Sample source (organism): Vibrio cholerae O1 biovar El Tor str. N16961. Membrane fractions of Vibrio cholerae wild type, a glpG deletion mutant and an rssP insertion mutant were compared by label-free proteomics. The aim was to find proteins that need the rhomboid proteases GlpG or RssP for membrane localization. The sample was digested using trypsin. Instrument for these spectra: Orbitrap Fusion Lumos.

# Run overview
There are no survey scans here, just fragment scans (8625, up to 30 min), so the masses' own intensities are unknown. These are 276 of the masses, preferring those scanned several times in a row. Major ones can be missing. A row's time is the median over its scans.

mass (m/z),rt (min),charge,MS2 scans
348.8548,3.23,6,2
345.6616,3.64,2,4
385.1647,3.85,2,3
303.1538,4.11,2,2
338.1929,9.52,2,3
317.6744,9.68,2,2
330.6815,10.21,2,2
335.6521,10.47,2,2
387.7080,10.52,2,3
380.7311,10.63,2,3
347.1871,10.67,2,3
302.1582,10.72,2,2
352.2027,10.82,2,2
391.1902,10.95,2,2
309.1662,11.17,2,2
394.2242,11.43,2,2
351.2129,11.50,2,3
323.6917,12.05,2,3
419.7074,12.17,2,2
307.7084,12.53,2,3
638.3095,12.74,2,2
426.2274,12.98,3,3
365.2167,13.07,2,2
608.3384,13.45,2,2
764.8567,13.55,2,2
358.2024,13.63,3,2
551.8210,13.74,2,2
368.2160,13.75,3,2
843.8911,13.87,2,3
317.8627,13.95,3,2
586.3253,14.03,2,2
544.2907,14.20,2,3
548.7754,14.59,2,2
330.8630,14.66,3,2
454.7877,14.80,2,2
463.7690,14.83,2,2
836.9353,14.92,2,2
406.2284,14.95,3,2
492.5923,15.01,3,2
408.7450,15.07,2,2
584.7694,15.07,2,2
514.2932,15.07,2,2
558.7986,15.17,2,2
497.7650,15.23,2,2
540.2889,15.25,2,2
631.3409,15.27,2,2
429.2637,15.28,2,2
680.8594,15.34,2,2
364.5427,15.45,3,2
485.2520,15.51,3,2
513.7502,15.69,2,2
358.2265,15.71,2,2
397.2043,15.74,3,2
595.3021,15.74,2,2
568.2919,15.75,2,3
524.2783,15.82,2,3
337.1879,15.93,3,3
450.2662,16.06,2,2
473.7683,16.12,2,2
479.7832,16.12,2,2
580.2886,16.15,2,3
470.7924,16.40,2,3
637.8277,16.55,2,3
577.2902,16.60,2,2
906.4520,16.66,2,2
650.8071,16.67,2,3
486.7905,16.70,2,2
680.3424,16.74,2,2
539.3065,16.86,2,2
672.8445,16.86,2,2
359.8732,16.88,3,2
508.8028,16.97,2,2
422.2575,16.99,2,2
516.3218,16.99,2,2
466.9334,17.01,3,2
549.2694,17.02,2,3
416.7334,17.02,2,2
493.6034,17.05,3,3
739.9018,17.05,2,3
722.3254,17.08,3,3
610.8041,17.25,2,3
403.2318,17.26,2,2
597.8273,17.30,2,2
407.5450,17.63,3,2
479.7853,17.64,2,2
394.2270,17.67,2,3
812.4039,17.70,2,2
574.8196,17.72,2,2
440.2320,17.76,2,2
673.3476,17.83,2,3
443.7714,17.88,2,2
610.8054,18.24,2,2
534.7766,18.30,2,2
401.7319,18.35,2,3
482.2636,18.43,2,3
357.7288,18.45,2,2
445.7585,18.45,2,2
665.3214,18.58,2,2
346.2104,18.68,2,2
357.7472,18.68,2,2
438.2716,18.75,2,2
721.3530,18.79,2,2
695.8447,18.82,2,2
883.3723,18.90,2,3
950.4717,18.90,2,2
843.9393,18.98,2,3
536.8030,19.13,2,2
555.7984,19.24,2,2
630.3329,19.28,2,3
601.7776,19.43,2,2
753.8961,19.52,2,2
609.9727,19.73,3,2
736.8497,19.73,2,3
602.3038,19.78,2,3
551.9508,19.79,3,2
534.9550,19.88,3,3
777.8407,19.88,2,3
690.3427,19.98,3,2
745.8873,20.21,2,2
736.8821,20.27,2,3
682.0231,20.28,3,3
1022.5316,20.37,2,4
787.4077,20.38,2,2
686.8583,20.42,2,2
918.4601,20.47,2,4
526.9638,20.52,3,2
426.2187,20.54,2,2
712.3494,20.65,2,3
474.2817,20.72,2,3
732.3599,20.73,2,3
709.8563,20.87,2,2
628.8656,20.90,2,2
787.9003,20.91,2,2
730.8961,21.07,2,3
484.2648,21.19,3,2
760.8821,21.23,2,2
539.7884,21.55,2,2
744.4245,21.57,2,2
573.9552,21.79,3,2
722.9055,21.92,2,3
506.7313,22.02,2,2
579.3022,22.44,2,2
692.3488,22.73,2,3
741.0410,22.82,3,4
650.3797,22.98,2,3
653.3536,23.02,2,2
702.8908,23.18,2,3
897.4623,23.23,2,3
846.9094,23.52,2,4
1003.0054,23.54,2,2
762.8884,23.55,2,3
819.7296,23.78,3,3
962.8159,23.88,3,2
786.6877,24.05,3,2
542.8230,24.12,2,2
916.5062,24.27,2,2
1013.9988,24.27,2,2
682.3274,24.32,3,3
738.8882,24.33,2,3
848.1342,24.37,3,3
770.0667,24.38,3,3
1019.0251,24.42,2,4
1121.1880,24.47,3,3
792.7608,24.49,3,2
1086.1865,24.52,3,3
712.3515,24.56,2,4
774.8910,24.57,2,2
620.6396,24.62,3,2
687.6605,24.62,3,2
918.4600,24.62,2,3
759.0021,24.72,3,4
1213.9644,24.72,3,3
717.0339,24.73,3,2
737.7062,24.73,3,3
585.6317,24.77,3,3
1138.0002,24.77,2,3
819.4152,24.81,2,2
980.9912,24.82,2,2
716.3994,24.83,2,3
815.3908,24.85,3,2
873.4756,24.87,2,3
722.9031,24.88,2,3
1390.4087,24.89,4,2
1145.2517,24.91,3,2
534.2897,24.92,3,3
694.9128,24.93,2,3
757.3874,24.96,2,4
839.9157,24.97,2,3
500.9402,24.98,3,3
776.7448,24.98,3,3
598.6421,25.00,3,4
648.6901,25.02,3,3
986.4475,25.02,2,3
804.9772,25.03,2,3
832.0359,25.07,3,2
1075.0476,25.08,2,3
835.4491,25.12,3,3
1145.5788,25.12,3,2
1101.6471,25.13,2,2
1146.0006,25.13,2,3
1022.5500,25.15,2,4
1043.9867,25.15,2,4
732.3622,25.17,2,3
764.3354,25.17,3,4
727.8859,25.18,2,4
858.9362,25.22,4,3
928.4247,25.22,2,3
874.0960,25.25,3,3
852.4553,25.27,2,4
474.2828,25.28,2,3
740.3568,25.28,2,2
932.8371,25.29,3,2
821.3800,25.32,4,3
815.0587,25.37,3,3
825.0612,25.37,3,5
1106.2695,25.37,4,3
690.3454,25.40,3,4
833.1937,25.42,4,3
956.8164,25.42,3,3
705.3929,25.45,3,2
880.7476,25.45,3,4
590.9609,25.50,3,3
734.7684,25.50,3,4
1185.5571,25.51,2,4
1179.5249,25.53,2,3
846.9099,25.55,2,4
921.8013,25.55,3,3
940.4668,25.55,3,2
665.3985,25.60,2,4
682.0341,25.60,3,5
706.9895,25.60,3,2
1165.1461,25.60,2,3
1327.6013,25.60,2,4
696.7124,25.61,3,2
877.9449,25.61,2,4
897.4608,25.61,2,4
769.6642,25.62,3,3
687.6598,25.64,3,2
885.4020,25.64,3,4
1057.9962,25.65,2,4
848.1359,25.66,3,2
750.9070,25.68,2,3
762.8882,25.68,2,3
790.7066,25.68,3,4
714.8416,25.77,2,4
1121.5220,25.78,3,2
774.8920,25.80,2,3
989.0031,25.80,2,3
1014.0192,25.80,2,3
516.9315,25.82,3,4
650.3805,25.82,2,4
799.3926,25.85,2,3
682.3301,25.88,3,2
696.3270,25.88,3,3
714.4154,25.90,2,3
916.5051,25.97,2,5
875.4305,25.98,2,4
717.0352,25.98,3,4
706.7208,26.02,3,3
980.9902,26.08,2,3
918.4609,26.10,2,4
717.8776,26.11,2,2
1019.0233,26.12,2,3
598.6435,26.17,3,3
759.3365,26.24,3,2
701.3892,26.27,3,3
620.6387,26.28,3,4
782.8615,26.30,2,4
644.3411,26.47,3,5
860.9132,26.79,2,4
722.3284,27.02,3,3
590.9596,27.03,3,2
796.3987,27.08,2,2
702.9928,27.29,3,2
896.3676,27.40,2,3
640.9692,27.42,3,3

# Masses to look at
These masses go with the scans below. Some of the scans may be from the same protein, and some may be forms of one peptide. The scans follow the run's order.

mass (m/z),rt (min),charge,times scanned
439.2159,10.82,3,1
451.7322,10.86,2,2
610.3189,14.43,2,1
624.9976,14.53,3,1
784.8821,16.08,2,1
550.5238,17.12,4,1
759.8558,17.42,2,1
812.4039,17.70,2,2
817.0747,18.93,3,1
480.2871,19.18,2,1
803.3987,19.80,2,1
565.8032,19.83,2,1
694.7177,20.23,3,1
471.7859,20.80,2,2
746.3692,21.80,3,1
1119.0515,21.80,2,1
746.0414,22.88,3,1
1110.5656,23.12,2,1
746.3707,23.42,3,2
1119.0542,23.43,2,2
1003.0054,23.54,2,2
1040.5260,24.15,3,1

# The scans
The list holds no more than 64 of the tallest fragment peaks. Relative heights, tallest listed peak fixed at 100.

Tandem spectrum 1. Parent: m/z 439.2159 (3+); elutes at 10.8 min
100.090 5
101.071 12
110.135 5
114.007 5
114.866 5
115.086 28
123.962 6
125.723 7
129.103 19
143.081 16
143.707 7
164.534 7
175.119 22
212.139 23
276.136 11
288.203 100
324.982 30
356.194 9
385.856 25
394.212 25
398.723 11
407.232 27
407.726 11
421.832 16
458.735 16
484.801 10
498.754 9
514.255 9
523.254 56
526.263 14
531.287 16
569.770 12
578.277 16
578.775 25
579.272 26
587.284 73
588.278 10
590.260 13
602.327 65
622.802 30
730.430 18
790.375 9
Potential peptides:
#1 AAQEEAARANER, very high, 99%
Fragment assignments:
101.071: imm. Q
115.086: a2
143.081: b2
175.119: y1
394.212: y7++
458.735: y8++
523.254: y9++
578.277: y10-H2O++
578.775: y10-NH3++
579.272: y10-NH3++ M+1
587.284: y10++
622.802: y11++

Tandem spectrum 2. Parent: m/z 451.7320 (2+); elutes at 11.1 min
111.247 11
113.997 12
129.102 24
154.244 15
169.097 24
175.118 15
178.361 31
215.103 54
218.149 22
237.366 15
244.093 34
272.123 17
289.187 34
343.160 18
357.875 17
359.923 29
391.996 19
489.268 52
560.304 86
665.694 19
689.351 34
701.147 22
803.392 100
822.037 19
Potential peptides:
#1 VDQAAEAAK, very high, 99%
Fragment assignments:
129.102: y1-H2O
215.103: b2
218.149: y2
244.093: int(DQ)
272.123: int(AAE)
289.187: y3
343.160: b3
489.268: y5
560.304: y6
803.392: y8

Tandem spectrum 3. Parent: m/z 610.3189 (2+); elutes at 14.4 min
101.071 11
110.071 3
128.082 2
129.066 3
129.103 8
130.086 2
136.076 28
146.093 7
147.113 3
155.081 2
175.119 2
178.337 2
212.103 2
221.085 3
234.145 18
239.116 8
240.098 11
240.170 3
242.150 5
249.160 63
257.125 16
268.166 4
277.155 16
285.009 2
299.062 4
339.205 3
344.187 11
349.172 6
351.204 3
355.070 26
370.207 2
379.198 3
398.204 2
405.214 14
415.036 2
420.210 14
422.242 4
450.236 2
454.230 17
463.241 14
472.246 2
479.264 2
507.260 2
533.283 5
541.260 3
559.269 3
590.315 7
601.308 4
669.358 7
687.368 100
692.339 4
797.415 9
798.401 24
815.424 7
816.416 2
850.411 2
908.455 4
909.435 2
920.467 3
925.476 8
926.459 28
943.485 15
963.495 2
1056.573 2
Potential peptides:
#1 YIQQPGIADSK, very high, 99%
Fragment assignments:
101.071: imm. Q
129.103: y1-H2O
130.086: y1-NH3
136.076: imm. Y
147.113: y1
155.081: int(PG)
234.145: y2
242.150: int(IQ)
249.160: a2
257.125: int(QQ)
268.166: int(PGI)
277.155: b2
339.205: int(PGIA)
344.187: y7++
349.172: y3
370.207: int(IQQ)
405.214: b3
420.210: y4
454.230: int(PGIAD)
463.241: y9-H2O++
472.246: y9++
541.260: int(PGIADS)
590.315: y6
669.358: y7-H2O
687.368: y7
797.415: y8-H2O
798.401: y8-NH3
815.424: y8
925.476: y9-H2O
926.459: y9-NH3
943.485: y9
1056.573: y10

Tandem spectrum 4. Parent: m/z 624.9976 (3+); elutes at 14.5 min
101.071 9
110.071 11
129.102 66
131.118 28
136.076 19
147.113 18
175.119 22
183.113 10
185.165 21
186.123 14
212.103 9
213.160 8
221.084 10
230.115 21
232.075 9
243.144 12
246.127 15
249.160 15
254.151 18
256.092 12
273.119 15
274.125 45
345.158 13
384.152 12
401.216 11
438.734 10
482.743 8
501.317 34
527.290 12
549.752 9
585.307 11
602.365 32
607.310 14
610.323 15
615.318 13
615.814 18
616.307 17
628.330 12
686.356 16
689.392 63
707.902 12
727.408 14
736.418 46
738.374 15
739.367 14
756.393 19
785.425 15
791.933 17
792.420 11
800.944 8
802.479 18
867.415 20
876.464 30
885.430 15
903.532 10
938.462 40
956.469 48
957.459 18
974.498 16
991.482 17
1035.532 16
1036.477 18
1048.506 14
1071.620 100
Potential peptides:
#1 GDTQGTGGKPATLSTGAVVR, high, 90%
Fragment assignments:
101.071: imm. Q
175.119: y1
212.103: int(TGA-H2O)
230.115: int(TGA)
243.144: int(GGK)
256.092: b3-H2O
273.119: int(GTGG)
384.152: b4-H2O
501.317: y5
602.365: y6
689.392: y7
707.902: y15++
727.408: y16-H2O++
736.418: y16++
791.933: y17-NH3++
802.479: y8
903.532: y9
1071.620: y11

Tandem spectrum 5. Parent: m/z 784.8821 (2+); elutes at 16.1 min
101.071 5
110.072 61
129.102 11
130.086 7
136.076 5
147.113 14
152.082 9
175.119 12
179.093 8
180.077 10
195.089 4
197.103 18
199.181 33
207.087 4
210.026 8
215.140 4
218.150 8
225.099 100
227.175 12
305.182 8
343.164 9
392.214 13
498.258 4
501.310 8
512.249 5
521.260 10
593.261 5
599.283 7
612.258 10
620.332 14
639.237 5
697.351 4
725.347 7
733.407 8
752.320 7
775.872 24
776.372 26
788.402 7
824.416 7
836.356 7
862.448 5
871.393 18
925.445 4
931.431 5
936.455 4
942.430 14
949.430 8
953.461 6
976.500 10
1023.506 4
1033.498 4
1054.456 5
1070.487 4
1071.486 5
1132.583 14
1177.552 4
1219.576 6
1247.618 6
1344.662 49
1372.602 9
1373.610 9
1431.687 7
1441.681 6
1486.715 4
Potential peptides:
#1 HSPDGVNEIVESSAK, very high, 99%
Fragment assignments:
110.072: imm. H
129.102: y1-H2O
130.086: y1-NH3
147.113: y1
197.103: a2
207.087: b2-H2O
218.150: y2
225.099: b2
305.182: y3
343.164: int(VNE)
392.214: y4
521.260: y5
593.261: b6
620.332: y6
733.407: y7
775.872: p-H2O++
776.372: p-NH3++
836.356: b8
862.448: y8
931.431: b9-H2O
949.430: b9
976.500: y9
1132.583: y11
1177.552: b11
1247.618: y12
1344.662: y13
1431.687: y14
Probably co-isolated: LLEGEDAHLSSQQASGQSYSSR (3+, m/z 784.03): y1 175.119, b2 227.175, y4 512.249, y5 599.283, y8 871.393, y9 942.430, y10 1070.487, y13 1372.602

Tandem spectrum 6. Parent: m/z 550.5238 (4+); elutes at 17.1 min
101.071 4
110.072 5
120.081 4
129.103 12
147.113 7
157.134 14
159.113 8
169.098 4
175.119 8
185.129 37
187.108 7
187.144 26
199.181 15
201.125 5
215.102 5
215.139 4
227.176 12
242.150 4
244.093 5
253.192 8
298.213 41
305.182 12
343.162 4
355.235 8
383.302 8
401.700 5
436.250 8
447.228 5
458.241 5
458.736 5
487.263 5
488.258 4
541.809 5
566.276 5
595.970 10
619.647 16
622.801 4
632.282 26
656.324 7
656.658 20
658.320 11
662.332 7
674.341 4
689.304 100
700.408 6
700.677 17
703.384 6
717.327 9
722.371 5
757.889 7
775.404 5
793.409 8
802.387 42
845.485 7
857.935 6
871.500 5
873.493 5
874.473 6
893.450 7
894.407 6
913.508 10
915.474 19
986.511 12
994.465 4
Against scan 1, the neutral mass is about 883.44 Da heavier. The peaks in common include that scan's y1, y8++ and y11++.
Potential peptides:
#1 VDQAAEAAKAAQEEAARANER, very high, 99%
Fragment assignments:
101.071: imm. Q
175.119: y1
187.108: a2
215.102: b2
343.162: b3
458.736: y8++
595.970: y17+++
619.647: y18+++
622.801: y11++
658.320: y12++
662.332: y19+++
700.677: y20+++
722.371: y13++
757.889: y14++
793.409: y15++
857.935: y16++
893.450: y17++
Probably co-isolated: IALIGPNGC[+57.0215]GK (2+, m/z 550.30): y1 147.113, b2 185.129, b3 298.213, y6 632.282, y7 689.304, y8 802.387, y9 915.474, y10 986.511

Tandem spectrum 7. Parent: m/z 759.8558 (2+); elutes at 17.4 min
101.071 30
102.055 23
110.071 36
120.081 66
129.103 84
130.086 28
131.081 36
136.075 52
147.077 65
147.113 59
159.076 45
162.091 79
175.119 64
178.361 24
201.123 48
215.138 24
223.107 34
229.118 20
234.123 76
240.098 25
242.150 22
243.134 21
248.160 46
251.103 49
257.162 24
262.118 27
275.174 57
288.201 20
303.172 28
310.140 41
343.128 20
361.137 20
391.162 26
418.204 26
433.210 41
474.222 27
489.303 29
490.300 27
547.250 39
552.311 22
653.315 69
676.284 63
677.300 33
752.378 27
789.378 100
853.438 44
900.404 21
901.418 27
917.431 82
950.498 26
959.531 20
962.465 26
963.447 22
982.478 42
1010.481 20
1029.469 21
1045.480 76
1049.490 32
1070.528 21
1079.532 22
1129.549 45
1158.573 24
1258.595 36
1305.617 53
Potential peptides:
#1 SASDLQQIEENER, very high, 99%
Fragment assignments:
101.071: imm. Q
102.055: imm. E
131.081: a2
159.076: b2
175.119: y1
343.128: b4-H2O
361.137: b4
418.204: y3
474.222: b5
547.250: y4
676.284: y5
789.378: y6
900.404: y7-NH3
917.431: y7
1045.480: y8
1158.573: y9

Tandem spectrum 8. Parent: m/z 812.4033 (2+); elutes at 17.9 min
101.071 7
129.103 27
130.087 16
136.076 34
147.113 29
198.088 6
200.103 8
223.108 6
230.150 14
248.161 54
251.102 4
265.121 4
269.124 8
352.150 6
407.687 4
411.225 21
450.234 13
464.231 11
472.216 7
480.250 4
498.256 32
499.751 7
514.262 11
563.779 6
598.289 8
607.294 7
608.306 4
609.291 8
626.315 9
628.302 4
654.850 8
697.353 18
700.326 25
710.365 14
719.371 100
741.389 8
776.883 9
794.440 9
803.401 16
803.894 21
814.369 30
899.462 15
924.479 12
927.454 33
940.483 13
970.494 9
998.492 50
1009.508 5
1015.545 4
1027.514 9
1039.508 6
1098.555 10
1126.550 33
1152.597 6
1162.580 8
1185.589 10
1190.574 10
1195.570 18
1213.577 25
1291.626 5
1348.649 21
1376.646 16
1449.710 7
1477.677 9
Potential peptides:
#1 AN[+0.9840]ERIDNIAQSYTK, very high, 99%
Fragment assignments:
101.071: imm. Q
129.103: y1-H2O
130.087: y1-NH3
136.076: imm. Y
147.113: y1
200.103: int(AQ)
223.108: int(SY-CO)
230.150: y2-H2O
248.161: y2
251.102: int(SY)
265.121: int(YT)
352.150: int(SYT)
407.687: b7++
411.225: y3
464.231: b8++
472.216: b4
480.250: y4-H2O
498.256: y4
499.751: b9++
514.262: int(N[+0.9840]ERI)
563.779: b10++
598.289: b11-H2O++
607.294: b11++
608.306: y5-H2O
609.291: y5-NH3
626.315: y5
654.850: y11++
697.353: y6
700.326: b6
710.365: y12-H2O++
719.371: y12++
776.883: y13++
803.401: p-H2O++
803.894: p-NH3++
814.369: b7
899.462: a8
924.479: y8
927.454: b8
970.494: a9
998.492: b9
1039.508: y9
1098.555: a10
1126.550: b10
1152.597: y10
1185.589: a11
1195.570: b11-H2O
1213.577: b11
1348.649: a12
1376.646: b12

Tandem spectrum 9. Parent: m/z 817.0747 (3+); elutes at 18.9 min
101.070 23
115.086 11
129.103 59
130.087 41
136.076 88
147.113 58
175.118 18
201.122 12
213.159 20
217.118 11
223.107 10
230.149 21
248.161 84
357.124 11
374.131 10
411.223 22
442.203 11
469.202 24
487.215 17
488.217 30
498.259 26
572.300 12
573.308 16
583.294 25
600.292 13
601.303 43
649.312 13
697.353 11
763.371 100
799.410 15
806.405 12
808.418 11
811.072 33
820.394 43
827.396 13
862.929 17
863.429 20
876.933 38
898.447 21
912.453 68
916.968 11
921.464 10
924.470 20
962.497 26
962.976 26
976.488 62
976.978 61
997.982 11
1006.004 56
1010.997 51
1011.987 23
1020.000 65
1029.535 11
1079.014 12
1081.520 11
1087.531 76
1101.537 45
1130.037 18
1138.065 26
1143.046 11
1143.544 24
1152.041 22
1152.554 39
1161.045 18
Relative to scan 8, this peptide measures about 825.41 Da heavier. Shared peaks include that scan's y1, y2, y3, y4, y6 and y8. Moved by the same mass, divided by the ion's charge: scan 8's b7++ to 820.394 (b15++ here), b8++ to 876.933 (b16++ here), b9++ to 912.453 (b17++ here), b10++ to 976.488 (b18++ here), b11++ to 1020.000 (b19++ here).
Potential peptides:
#1 AAQEEAARANERIDNIAQSYTK, very high, 99%
Fragment assignments:
101.070: imm. Q
115.086: a2
129.103: y1-H2O
130.087: y1-NH3
136.076: imm. Y
147.113: y1
230.149: y2-H2O
248.161: y2
411.223: y3
498.259: y4
649.312: b12++
697.353: y6
763.371: b14++
799.410: a8
811.072: p-H2O+++
820.394: b15++
827.396: b8
876.933: b16++
898.447: b9
912.453: b17++
916.968: y16-NH3++
924.470: y8
976.488: b18++
1010.997: b19-H2O++
1020.000: b19++
1081.520: y19-NH3++
1101.537: b20++
1143.046: b21-H2O++
1143.544: b21-NH3++
1152.041: b21++

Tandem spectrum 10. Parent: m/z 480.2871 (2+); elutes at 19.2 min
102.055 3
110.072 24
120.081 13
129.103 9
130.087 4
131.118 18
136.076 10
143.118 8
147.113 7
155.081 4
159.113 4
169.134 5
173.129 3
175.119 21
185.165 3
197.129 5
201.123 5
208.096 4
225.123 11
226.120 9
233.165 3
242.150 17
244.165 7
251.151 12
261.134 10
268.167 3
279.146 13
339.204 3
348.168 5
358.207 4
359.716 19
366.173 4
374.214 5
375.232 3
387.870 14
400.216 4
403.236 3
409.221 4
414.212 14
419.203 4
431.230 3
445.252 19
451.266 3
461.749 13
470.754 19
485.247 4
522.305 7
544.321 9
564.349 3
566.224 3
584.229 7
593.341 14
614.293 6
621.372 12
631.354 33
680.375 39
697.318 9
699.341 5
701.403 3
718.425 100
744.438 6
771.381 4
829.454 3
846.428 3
Potential peptides:
#1 LQPGLYIR, very high, 99%
Fragment assignments:
136.076: imm. Y
175.119: y1
225.123: b2-NH3
242.150: b2
268.167: int(PGL)
339.204: b3
359.716: y6++
431.230: int(PGLY)
451.266: y3
564.349: y4
621.372: y5
701.403: y6-NH3
718.425: y6
829.454: y7-NH3
Probably co-isolated: ENDPQLLSVAAQR (3+, m/z 480.92): y3 374.214, y4 445.252, y5 544.321, b5 584.229, y6 631.354, b6 697.318, y7 744.438

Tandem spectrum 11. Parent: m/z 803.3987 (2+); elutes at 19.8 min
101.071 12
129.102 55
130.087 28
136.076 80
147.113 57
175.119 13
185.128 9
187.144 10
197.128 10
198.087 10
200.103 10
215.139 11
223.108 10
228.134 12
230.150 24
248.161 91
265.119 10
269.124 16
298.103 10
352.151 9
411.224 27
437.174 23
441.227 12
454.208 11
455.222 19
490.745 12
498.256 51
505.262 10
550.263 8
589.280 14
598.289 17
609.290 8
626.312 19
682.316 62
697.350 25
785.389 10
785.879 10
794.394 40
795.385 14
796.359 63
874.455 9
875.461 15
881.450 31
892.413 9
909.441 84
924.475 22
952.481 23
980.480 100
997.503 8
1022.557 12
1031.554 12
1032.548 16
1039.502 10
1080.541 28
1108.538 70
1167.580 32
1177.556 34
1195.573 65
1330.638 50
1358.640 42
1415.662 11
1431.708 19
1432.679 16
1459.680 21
Against scan 8, this peptide measures about 18.01 Da lighter. The peaks in common include that scan's y1, y2, y3, y4, y5, y6, y8 and y9. Shifted by that mass, divided by the ion's charge: scan 8's b4 to 454.208, b6 to 682.316, b7 to 796.359, b8 to 909.441, b8++ to 455.222.
Potential peptides:
#1 AN[-17.0265]ERIDNIAQSYTK, moderate, 70%
#2 anything else, very low, 30%
Fragment assignments:
101.071: imm. Q
129.102: y1-H2O
130.087: y1-NH3
136.076: imm. Y
147.113: y1
185.128: int(IA)
200.103: int(AQ)
228.134: int(NI)
230.150: y2-H2O
248.161: y2
265.119: int(YT)
298.103: b3
352.151: int(SYT)
411.224: y3
437.174: b4-NH3
454.208: b4
455.222: b8++
490.745: b9++
498.256: y4
550.263: b5-NH3
589.280: b11-H2O++
598.289: b11++
609.290: y5-NH3
626.312: y5
682.316: b6
697.350: y6
794.394: p-H2O++
796.359: b7
881.450: a8
892.413: b8-NH3
909.441: b8
924.475: y8
952.481: a9
980.480: b9
1039.502: y9
1080.541: a10
1108.538: b10
1167.580: a11
1177.556: b11-H2O
1195.573: b11
1330.638: a12
1358.640: b12
1459.680: b13

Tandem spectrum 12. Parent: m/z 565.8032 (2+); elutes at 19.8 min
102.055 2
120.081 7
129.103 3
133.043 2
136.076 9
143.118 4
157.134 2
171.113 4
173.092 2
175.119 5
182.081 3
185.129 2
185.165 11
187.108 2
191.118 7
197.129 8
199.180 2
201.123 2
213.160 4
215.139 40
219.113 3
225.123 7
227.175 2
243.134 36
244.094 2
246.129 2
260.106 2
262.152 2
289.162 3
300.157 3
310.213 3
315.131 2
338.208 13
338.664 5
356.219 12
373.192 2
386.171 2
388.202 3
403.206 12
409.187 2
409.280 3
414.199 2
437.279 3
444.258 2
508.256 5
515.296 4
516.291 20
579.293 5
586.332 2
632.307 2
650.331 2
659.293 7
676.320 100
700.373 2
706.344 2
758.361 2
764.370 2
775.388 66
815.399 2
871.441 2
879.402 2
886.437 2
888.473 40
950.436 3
Potential peptides:
#1 ELLVC[+57.0215]LNNR, very high, 99%
Fragment assignments:
102.055: a1
133.043: imm. C(cam)
175.119: y1
185.165: int(LV-CO)
199.180: int(LL-CO)
213.160: int(LV)
215.139: a2
225.123: b2-H2O
227.175: int(LL)
243.134: b2
260.106: int(VC[+57.0215])
289.162: y2
338.208: b3-H2O
338.664: y5++
356.219: b3
373.192: int(LVC[+57.0215])
388.202: y6++
403.206: y3
437.279: b4-H2O
516.291: y4
659.293: y5-NH3
676.320: y5
758.361: y6-NH3
775.388: y6
871.441: y7-NH3
888.473: y7
Probably co-isolated: AFAGDAVIADNAAVM[+15.9949]SR (3+, m/z 565.61): b2 219.113, y2 262.152, y3 409.187, y4 508.256, y5 579.293, b7 632.307, y6 650.331, y7 764.370, y8 879.402, y9 950.436

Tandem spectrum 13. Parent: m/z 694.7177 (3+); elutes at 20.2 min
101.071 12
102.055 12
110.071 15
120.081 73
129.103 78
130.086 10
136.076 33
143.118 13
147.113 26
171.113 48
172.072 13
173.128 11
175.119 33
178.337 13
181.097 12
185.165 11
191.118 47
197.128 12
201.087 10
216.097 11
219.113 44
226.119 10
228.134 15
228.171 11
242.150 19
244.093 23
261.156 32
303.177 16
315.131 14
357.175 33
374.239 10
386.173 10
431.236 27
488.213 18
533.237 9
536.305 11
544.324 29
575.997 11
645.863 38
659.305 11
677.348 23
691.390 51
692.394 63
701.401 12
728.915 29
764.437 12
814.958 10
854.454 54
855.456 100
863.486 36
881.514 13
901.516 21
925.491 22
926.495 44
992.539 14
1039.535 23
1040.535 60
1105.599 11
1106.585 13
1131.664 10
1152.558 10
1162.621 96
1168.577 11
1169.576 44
Potential peptides:
#1 LGADPTAPDIHLGHTVILNK, very high, 99%
Fragment assignments:
110.071: imm. H
129.103: y1-H2O
130.086: y1-NH3
143.118: a2
147.113: y1
171.113: b2
242.150: b3
261.156: y2
357.175: b4
374.239: y3
728.915: y13++
764.437: y14++
814.958: y15++
863.486: y16++
881.514: y8
1131.664: y10
Probably co-isolated: FAENAYFIQQR (2+, m/z 693.84): y1 175.119, b2 219.113, y2 303.177, y3 431.236, b5 533.237, y4 544.324, y5 691.390, y6 854.454, y7 925.491, y8 1039.535, y9 1168.577

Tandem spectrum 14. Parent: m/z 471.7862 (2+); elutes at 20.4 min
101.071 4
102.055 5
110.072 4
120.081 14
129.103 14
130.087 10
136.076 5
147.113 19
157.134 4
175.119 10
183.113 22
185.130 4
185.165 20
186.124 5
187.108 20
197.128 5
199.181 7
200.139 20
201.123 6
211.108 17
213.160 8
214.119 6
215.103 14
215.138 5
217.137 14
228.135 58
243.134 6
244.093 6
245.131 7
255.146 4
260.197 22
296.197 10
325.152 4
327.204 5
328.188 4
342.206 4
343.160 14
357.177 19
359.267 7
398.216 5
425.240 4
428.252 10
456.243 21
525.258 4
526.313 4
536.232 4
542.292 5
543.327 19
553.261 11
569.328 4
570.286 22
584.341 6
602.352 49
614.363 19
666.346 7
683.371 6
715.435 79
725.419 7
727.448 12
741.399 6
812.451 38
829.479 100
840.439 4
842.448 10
Potential peptides:
#1 INIENVIK, very high, 99%
Fragment assignments:
102.055: imm. E
129.103: y1-H2O
130.087: y1-NH3
147.113: y1
185.165: int(VI-CO)
186.124: int(NV-CO)
200.139: a2
211.108: b2-NH3
213.160: int(VI)
214.119: int(NV)
215.138: int(IE-CO)
228.135: b2
243.134: int(IE)
244.093: int(EN)
260.197: y2
325.152: int(ENV-H2O)
327.204: int(NVI)
343.160: int(ENV)
357.177: int(NIE)
359.267: y3
584.341: y5-H2O
602.352: y5
666.346: b6-NH3
683.371: b6
715.435: y6
812.451: y7-NH3
829.479: y7
Probably co-isolated: DVLAGLTPR (2+, m/z 471.27): y1 175.119, b2 215.103, b3 328.188, b5 456.243, y5 543.327, b6 569.328, y6 614.363, y7 727.448

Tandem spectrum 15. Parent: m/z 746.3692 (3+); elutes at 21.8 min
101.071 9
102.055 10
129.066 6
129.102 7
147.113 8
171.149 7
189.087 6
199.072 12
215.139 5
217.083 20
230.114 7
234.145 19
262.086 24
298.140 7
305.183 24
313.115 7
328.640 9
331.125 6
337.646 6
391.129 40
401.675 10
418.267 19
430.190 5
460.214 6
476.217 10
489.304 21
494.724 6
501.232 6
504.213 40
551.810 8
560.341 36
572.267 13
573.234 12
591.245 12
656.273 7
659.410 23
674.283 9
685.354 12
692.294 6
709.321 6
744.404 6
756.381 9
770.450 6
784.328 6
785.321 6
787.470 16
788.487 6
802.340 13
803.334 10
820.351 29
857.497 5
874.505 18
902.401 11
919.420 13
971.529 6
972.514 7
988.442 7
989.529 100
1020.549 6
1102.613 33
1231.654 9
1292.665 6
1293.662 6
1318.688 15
Potential peptides:
#1 M[+15.9949]NEISTQVSELN[+0.9840]SQVAALASK, very high, 99%
Fragment assignments:
101.071: imm. Q
102.055: imm. E
129.102: y1-H2O
147.113: y1
189.087: int(ST)
199.072: int(SE-H2O)
217.083: int(SE)
230.114: int(TQ)
234.145: y2
262.086: b2
305.183: y3
313.115: int(N[+0.9840]SQ-H2O)
331.125: int(N[+0.9840]SQ)
391.129: b3
418.267: y4
476.217: a4
489.304: y5
504.213: b4
551.810: y11++
560.341: y6
573.234: b5-H2O
591.245: b5
659.410: y7
674.283: b6-H2O
692.294: b6
770.450: y8-NH3
787.470: y8
802.340: b7-H2O
820.351: b7
874.505: y9
902.401: b8-NH3
919.420: b8
988.442: b9-H2O
989.529: y10
1102.613: y11
1231.654: y12
1318.688: y13

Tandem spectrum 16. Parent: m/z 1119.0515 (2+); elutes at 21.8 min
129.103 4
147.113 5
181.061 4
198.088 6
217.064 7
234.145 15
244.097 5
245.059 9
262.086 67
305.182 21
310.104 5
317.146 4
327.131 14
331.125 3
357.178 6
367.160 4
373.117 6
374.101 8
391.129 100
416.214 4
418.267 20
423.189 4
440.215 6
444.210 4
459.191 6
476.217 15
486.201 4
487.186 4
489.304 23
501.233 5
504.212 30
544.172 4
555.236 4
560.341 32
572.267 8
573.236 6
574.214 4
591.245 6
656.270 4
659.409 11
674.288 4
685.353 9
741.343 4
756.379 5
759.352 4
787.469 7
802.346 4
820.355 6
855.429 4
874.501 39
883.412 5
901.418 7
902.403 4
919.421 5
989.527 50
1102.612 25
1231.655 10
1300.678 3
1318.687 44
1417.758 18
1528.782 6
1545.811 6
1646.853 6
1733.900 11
The same neutral mass as scan 15, at another charge and at about the same time. Recurring here: that scan's y6, y7, y8, y9, y10, y11, y12 and y13.
Potential peptides:
#1 M[+15.9949]NEISTQVSELN[+0.9840]SQVAALASK, very high, 99%
Fragment assignments:
129.103: y1-H2O
147.113: y1
198.088: b2-CH4SO
234.145: y2
245.059: b2-NH3
262.086: b2
305.182: y3
317.146: int(STQ)
327.131: b3-CH4SO
331.125: int(N[+0.9840]SQ)
357.178: int(NEI)
373.117: b3-H2O
374.101: b3-NH3
391.129: b3
416.214: int(STQV)
418.267: y4
440.215: b4-CH4SO
444.210: int(NEIS)
476.217: a4
486.201: b4-H2O
487.186: b4-NH3
489.304: y5
504.212: b4
560.341: y6
573.236: b5-H2O
574.214: b5-NH3
591.245: b5
659.409: y7
674.288: b6-H2O
787.469: y8
802.346: b7-H2O
820.355: b7
874.501: y9
901.418: b8-H2O
919.421: b8
989.527: y10
1102.612: y11
1231.655: y12
1300.678: y13-H2O
1318.687: y13
1417.758: y14
1528.782: y15-NH3
1545.811: y15
1646.853: y16
1733.900: y17

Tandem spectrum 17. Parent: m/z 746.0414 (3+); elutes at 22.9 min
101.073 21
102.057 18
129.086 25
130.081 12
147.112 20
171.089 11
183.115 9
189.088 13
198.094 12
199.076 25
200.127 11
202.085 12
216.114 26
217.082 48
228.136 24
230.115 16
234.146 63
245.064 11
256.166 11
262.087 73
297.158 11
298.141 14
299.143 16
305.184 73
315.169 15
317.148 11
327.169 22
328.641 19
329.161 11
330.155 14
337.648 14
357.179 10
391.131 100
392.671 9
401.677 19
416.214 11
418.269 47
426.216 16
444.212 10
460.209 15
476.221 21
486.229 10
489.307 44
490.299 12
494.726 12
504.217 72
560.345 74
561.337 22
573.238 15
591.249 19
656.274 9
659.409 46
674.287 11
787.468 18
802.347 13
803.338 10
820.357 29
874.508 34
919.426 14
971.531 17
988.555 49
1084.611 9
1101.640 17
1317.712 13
Compared with scan 15, the neutral mass is about 0.98 Da lighter. Recurring here: that scan's y2, y3, y4, y5, y6, y7, y8 and y9. Shifted by that mass: that scan's y10 to 988.555, y11 to 1101.640, y13 to 1317.712.
Potential peptides:
#1 M[+15.9949]NEISTQVSELNSQVAALASK, very high, 99%
Fragment assignments:
101.073: imm. Q
102.057: imm. E
147.112: y1
189.088: int(ST)
202.085: int(NS)
217.082: int(SE)
228.136: int(QV)
230.115: int(TQ)
234.146: y2
256.166: int(AAL)
262.087: b2
297.158: int(QVS-H2O)
305.184: y3
315.169: int(QVS)
317.148: int(STQ)
357.179: int(NEI)
391.131: b3
416.214: int(STQV)
418.269: y4
444.212: int(NEIS)
476.221: a4
489.307: y5
504.217: b4
560.345: y6
573.238: b5-H2O
591.249: b5
659.409: y7
674.287: b6-H2O
787.468: y8
802.347: b7-H2O
820.357: b7
874.508: y9
919.426: b8
971.531: y10-NH3
988.555: y10
1084.611: y11-NH3
1101.640: y11
1317.712: y13

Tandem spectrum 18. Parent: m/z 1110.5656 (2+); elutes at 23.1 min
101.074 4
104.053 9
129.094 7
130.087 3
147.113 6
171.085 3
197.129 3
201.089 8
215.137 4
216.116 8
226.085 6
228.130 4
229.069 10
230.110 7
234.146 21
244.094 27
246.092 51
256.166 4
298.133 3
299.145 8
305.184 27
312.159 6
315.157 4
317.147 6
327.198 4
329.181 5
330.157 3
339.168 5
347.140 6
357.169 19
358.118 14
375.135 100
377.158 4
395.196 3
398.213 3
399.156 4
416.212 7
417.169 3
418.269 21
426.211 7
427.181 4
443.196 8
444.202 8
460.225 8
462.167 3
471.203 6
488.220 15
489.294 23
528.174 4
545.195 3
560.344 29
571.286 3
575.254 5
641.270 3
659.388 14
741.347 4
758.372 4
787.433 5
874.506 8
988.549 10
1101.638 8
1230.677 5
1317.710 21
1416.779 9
Against scan 17, this peptide measures about 15.99 Da lighter. The peaks in common include scan 17's y2, y3, y4, y6, y9, y10, y11 and y13. Moved by the same mass: that scan's b3 to 375.135, b4 to 488.220, b5 to 575.254.
Potential peptides:
#1 MNEISTQVSELNSQVAALASK, very high, 99%
Fragment assignments:
104.053: imm. M
130.087: y1-NH3
147.113: y1
226.085: int(NE-H2O)
234.146: y2
244.094: int(NE)
246.092: b2
256.166: int(AAL)
305.184: y3
317.147: int(STQ)
329.181: int(TQV)
347.140: a3
375.135: b3
418.269: y4
460.225: a4
488.220: b4
560.344: y6
575.254: b5
874.506: y9
988.549: y10
1101.638: y11
1230.677: y12
1317.710: y13
1416.779: y14

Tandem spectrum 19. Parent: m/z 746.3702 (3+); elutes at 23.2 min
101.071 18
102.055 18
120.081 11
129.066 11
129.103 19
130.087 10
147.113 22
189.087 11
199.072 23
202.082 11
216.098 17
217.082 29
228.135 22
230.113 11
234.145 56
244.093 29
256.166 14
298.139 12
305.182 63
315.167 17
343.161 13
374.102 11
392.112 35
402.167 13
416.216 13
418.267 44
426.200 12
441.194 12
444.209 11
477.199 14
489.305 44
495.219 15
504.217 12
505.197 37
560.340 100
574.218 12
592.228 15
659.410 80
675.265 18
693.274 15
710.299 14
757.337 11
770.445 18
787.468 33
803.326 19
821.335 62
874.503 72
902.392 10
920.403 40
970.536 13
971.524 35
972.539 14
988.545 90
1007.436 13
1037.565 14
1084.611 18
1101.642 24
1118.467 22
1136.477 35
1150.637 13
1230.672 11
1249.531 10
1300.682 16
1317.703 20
The same neutral mass as scan 16, in a different charge state. A modification may sit on another residue here, which would move the fragments between the two sites. The peaks in common include that scan's y2, y3, y4, y5, y6, y7, y8 and y9.
Potential peptides:
#1 M[+15.9949]N[+0.9840]EISTQVSELNSQVAALASK, very high, 98%
Fragment assignments:
101.071: imm. Q
102.055: imm. E
129.103: y1-H2O
130.087: y1-NH3
147.113: y1
189.087: int(ST)
199.072: b2-CH4SO
202.082: int(NS)
216.098: int(SQ)
217.082: int(SE)
228.135: int(QV)
230.113: int(TQ)
234.145: y2
256.166: int(AAL)
305.182: y3
315.167: int(QVS)
374.102: b3-H2O
392.112: b3
416.216: int(STQV)
418.267: y4
444.209: int(QVSE)
477.199: a4
489.305: y5
505.197: b4
560.340: y6
574.218: b5-H2O
592.228: b5
659.410: y7
675.265: b6-H2O
693.274: b6
757.337: b7-CH4SO
770.445: y8-NH3
787.468: y8
803.326: b7-H2O
821.335: b7
874.503: y9
902.392: b8-H2O
920.403: b8
970.536: y10-H2O
971.524: y10-NH3
988.545: y10
1007.436: b9
1084.611: y11-NH3
1118.467: b10-H2O
1136.477: b10
1230.672: y12
1300.682: y13-NH3
1317.703: y13

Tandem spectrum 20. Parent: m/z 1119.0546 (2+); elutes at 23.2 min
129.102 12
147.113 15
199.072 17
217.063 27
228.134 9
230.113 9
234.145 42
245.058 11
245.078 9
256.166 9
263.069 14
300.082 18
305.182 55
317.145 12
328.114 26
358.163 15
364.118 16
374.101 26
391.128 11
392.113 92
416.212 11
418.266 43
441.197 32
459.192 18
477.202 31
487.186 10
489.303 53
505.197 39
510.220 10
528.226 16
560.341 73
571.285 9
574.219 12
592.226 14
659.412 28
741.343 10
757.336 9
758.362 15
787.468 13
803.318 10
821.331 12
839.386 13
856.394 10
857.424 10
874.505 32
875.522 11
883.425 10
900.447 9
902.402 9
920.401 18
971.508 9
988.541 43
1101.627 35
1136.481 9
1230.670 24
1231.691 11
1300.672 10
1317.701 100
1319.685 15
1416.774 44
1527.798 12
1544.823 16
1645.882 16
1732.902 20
The same neutral mass as scan 19, in a different charge state and at about the same time. The peaks in common include that scan's y5, y6, y7, y8, y9, y10, y12 and y13.
Potential peptides:
#1 M[+15.9949]N[+0.9840]EISTQVSELNSQVAALASK, very high, 99%
Fragment assignments:
129.102: y1-H2O
147.113: y1
199.072: b2-CH4SO
228.134: int(QV)
230.113: int(TQ)
234.145: y2
245.058: b2-H2O
245.078: int(N[+0.9840]E)
256.166: int(AAL)
263.069: b2
305.182: y3
317.145: int(STQ)
328.114: b3-CH4SO
358.163: int(N[+0.9840]EI)
364.118: a3
374.101: b3-H2O
392.113: b3
416.212: int(STQV)
418.266: y4
441.197: b4-CH4SO
477.202: a4
487.186: b4-H2O
489.303: y5
505.197: b4
560.341: y6
574.219: b5-H2O
592.226: b5
659.412: y7
757.336: b7-CH4SO
787.468: y8
803.318: b7-H2O
821.331: b7
874.505: y9
920.401: b8
971.508: y10-NH3
988.541: y10
1101.627: y11
1136.481: b10
1230.670: y12
1300.672: y13-NH3
1317.701: y13
1416.774: y14
1527.798: y15-NH3
1544.823: y15
1645.882: y16
1732.902: y17

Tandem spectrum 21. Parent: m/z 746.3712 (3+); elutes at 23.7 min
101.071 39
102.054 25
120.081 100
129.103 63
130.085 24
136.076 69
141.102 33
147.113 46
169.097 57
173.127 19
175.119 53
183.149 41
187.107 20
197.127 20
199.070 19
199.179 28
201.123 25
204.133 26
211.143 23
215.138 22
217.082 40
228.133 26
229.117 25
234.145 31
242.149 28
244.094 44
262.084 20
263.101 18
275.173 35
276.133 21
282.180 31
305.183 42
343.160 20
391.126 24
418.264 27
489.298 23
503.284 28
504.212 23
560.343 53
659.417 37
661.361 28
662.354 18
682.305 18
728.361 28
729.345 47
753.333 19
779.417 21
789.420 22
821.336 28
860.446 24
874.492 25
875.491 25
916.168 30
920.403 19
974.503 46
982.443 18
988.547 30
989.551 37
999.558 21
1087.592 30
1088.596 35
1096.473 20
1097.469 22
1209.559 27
Same neutral mass as scan 20, in a different charge state. A modification may sit on another residue here, which would move the fragments between the two sites. Recurring here: scan 20's y2, y3, y4, y5, y6, y7, y9 and y10.
Potential peptides:
#1 M[+15.9949]NEISTQ[+0.9840]VSELNSQVAALASK, high, 95%
Fragment assignments:
101.071: imm. Q
102.054: imm. E
129.103: y1-H2O
130.085: y1-NH3
147.113: y1
201.123: y4-NH3++
234.145: y2
242.149: int(VAA)
262.084: b2
305.183: y3
391.126: b3
418.264: y4
489.298: y5
504.212: b4
560.343: y6
659.417: y7
821.336: b7
874.492: y9
875.491: y9 M+1
920.403: b8
988.547: y10
989.551: y10 M+1

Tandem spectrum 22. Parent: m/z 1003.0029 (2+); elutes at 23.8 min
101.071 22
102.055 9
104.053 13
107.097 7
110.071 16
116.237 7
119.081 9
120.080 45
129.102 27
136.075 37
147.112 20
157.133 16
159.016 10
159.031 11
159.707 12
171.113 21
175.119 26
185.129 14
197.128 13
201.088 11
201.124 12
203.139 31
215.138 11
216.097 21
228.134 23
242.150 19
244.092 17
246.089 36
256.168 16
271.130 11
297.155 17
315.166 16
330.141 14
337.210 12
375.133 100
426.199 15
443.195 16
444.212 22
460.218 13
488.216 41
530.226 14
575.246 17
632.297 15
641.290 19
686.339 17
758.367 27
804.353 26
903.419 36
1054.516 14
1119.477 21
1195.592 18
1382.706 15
Compared with scan 18, the neutral mass is about 215.13 Da lighter. The peaks in common include scan 18's b2, b3, b4 and b5. Moved by the same mass: that scan's y4 to 203.139 (y2 here).
Potential peptides:
#1 MNEISTQVSELNSQVAALA, high, 90%
Fragment assignments:
101.071: imm. Q
102.055: imm. E
104.053: imm. M
185.129: y2-H2O
203.139: y2
242.150: int(VAA)
246.089: b2
297.155: int(QVS-H2O)
315.166: int(QVS)
330.141: int(NSQ)
375.133: b3
460.218: a4
488.216: b4
575.246: b5
804.353: b7
903.419: b8

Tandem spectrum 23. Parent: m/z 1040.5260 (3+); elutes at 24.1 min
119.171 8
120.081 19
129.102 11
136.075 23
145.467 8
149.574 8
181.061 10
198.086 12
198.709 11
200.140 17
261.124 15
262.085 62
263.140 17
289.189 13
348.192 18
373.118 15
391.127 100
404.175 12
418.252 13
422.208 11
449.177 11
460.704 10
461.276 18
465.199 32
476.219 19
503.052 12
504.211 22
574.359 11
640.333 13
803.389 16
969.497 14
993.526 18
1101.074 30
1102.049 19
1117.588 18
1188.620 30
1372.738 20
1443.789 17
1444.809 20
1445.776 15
Against scan 17, the neutral mass is about 883.45 Da heavier. Recurring here: scan 17's b2, b3 and b4. Shifted by that mass: scan 17's y2 to 1117.588 (y11 here), y3 to 1188.620 (y12 here), y5 to 1372.738 (y14 here), y6 to 1443.789 (y15 here).
Potential peptides:
#1 M[+15.9949]NEISTQVSELNSQVAALASKVDQAAEAAK, high, 90%
Fragment assignments:
129.102: y1-H2O
198.086: b2-CH4SO
200.140: y2-H2O
262.085: b2
289.189: y3
373.118: b3-H2O
391.127: b3
476.219: a4
504.211: b4
803.389: y8
1101.074: y22++
1117.588: y11
1188.620: y12
1372.738: y14
1443.789: y15

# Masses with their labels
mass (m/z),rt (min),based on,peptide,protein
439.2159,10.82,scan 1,AAQEEAARANER,lpp
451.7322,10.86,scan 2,VDQAAEAAK,lpp
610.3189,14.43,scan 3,YIQQPGIADSK,apbE
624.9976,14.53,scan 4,GDTQGTGGKPATLSTGAVVR,efp
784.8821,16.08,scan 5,HSPDGVNEIVESSAK,Zinc ribbon-containing protein (Q9KTE5)
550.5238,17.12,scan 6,VDQAAEAAKAAQEEAARANER,lpp
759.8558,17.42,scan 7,SASDLQQIEENER,DNA repair protein (Q9KQT9)
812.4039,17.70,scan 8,AN[+0.9840]ERIDNIAQSYTK,lpp
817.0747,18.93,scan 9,AAQEEAARANERIDNIAQSYTK,lpp
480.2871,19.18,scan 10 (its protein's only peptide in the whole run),LQPGLYIR,Uncharacterized protein (Q9KP78) (rests on one peptide)
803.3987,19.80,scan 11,AN[-17.0265]ERIDNIAQSYTK (uncertain),"lpp, if the peptide is right"
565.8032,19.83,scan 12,ELLVC[+57.0215]LNNR,DNA repair protein (Q9KQT9)
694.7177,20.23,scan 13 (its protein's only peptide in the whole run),LGADPTAPDIHLGHTVILNK,tyrS (rests on one peptide)
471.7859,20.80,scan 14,INIENVIK,DNA repair protein (Q9KQT9)
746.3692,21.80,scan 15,M[+15.9949]NEISTQVSELN[+0.9840]SQVAALASK,lpp
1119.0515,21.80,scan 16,M[+15.9949]NEISTQVSELN[+0.9840]SQVAALASK,lpp
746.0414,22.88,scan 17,M[+15.9949]NEISTQVSELNSQVAALASK,lpp
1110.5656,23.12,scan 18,MNEISTQVSELNSQVAALASK,lpp
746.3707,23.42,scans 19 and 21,M[+15.9949]N[+0.9840]EISTQVSELNSQVAALASK,lpp
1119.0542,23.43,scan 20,M[+15.9949]N[+0.9840]EISTQVSELNSQVAALASK,lpp
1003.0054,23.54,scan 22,MNEISTQVSELNSQVAALA,lpp
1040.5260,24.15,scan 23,M[+15.9949]NEISTQVSELNSQVAALASKVDQAAEAAK,lpp

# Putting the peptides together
- Scans 1, 2, 6, 8, 9, 15, 16, 17, 18, 19, 20, 21, 22 and 23: 8 peptides of Major outer membrane lipoprotein Lpp (lpp, Q9KNA6). These scans cover residues 68-119 of its 119 residues. Scan 11 may belong here too.
- Scans 7, 12 and 14: 3 peptides of DNA repair protein (VC_1909, Q9KQT9). These scans cover residues 71-79, 174-181 and 236-248 of its 262 residues.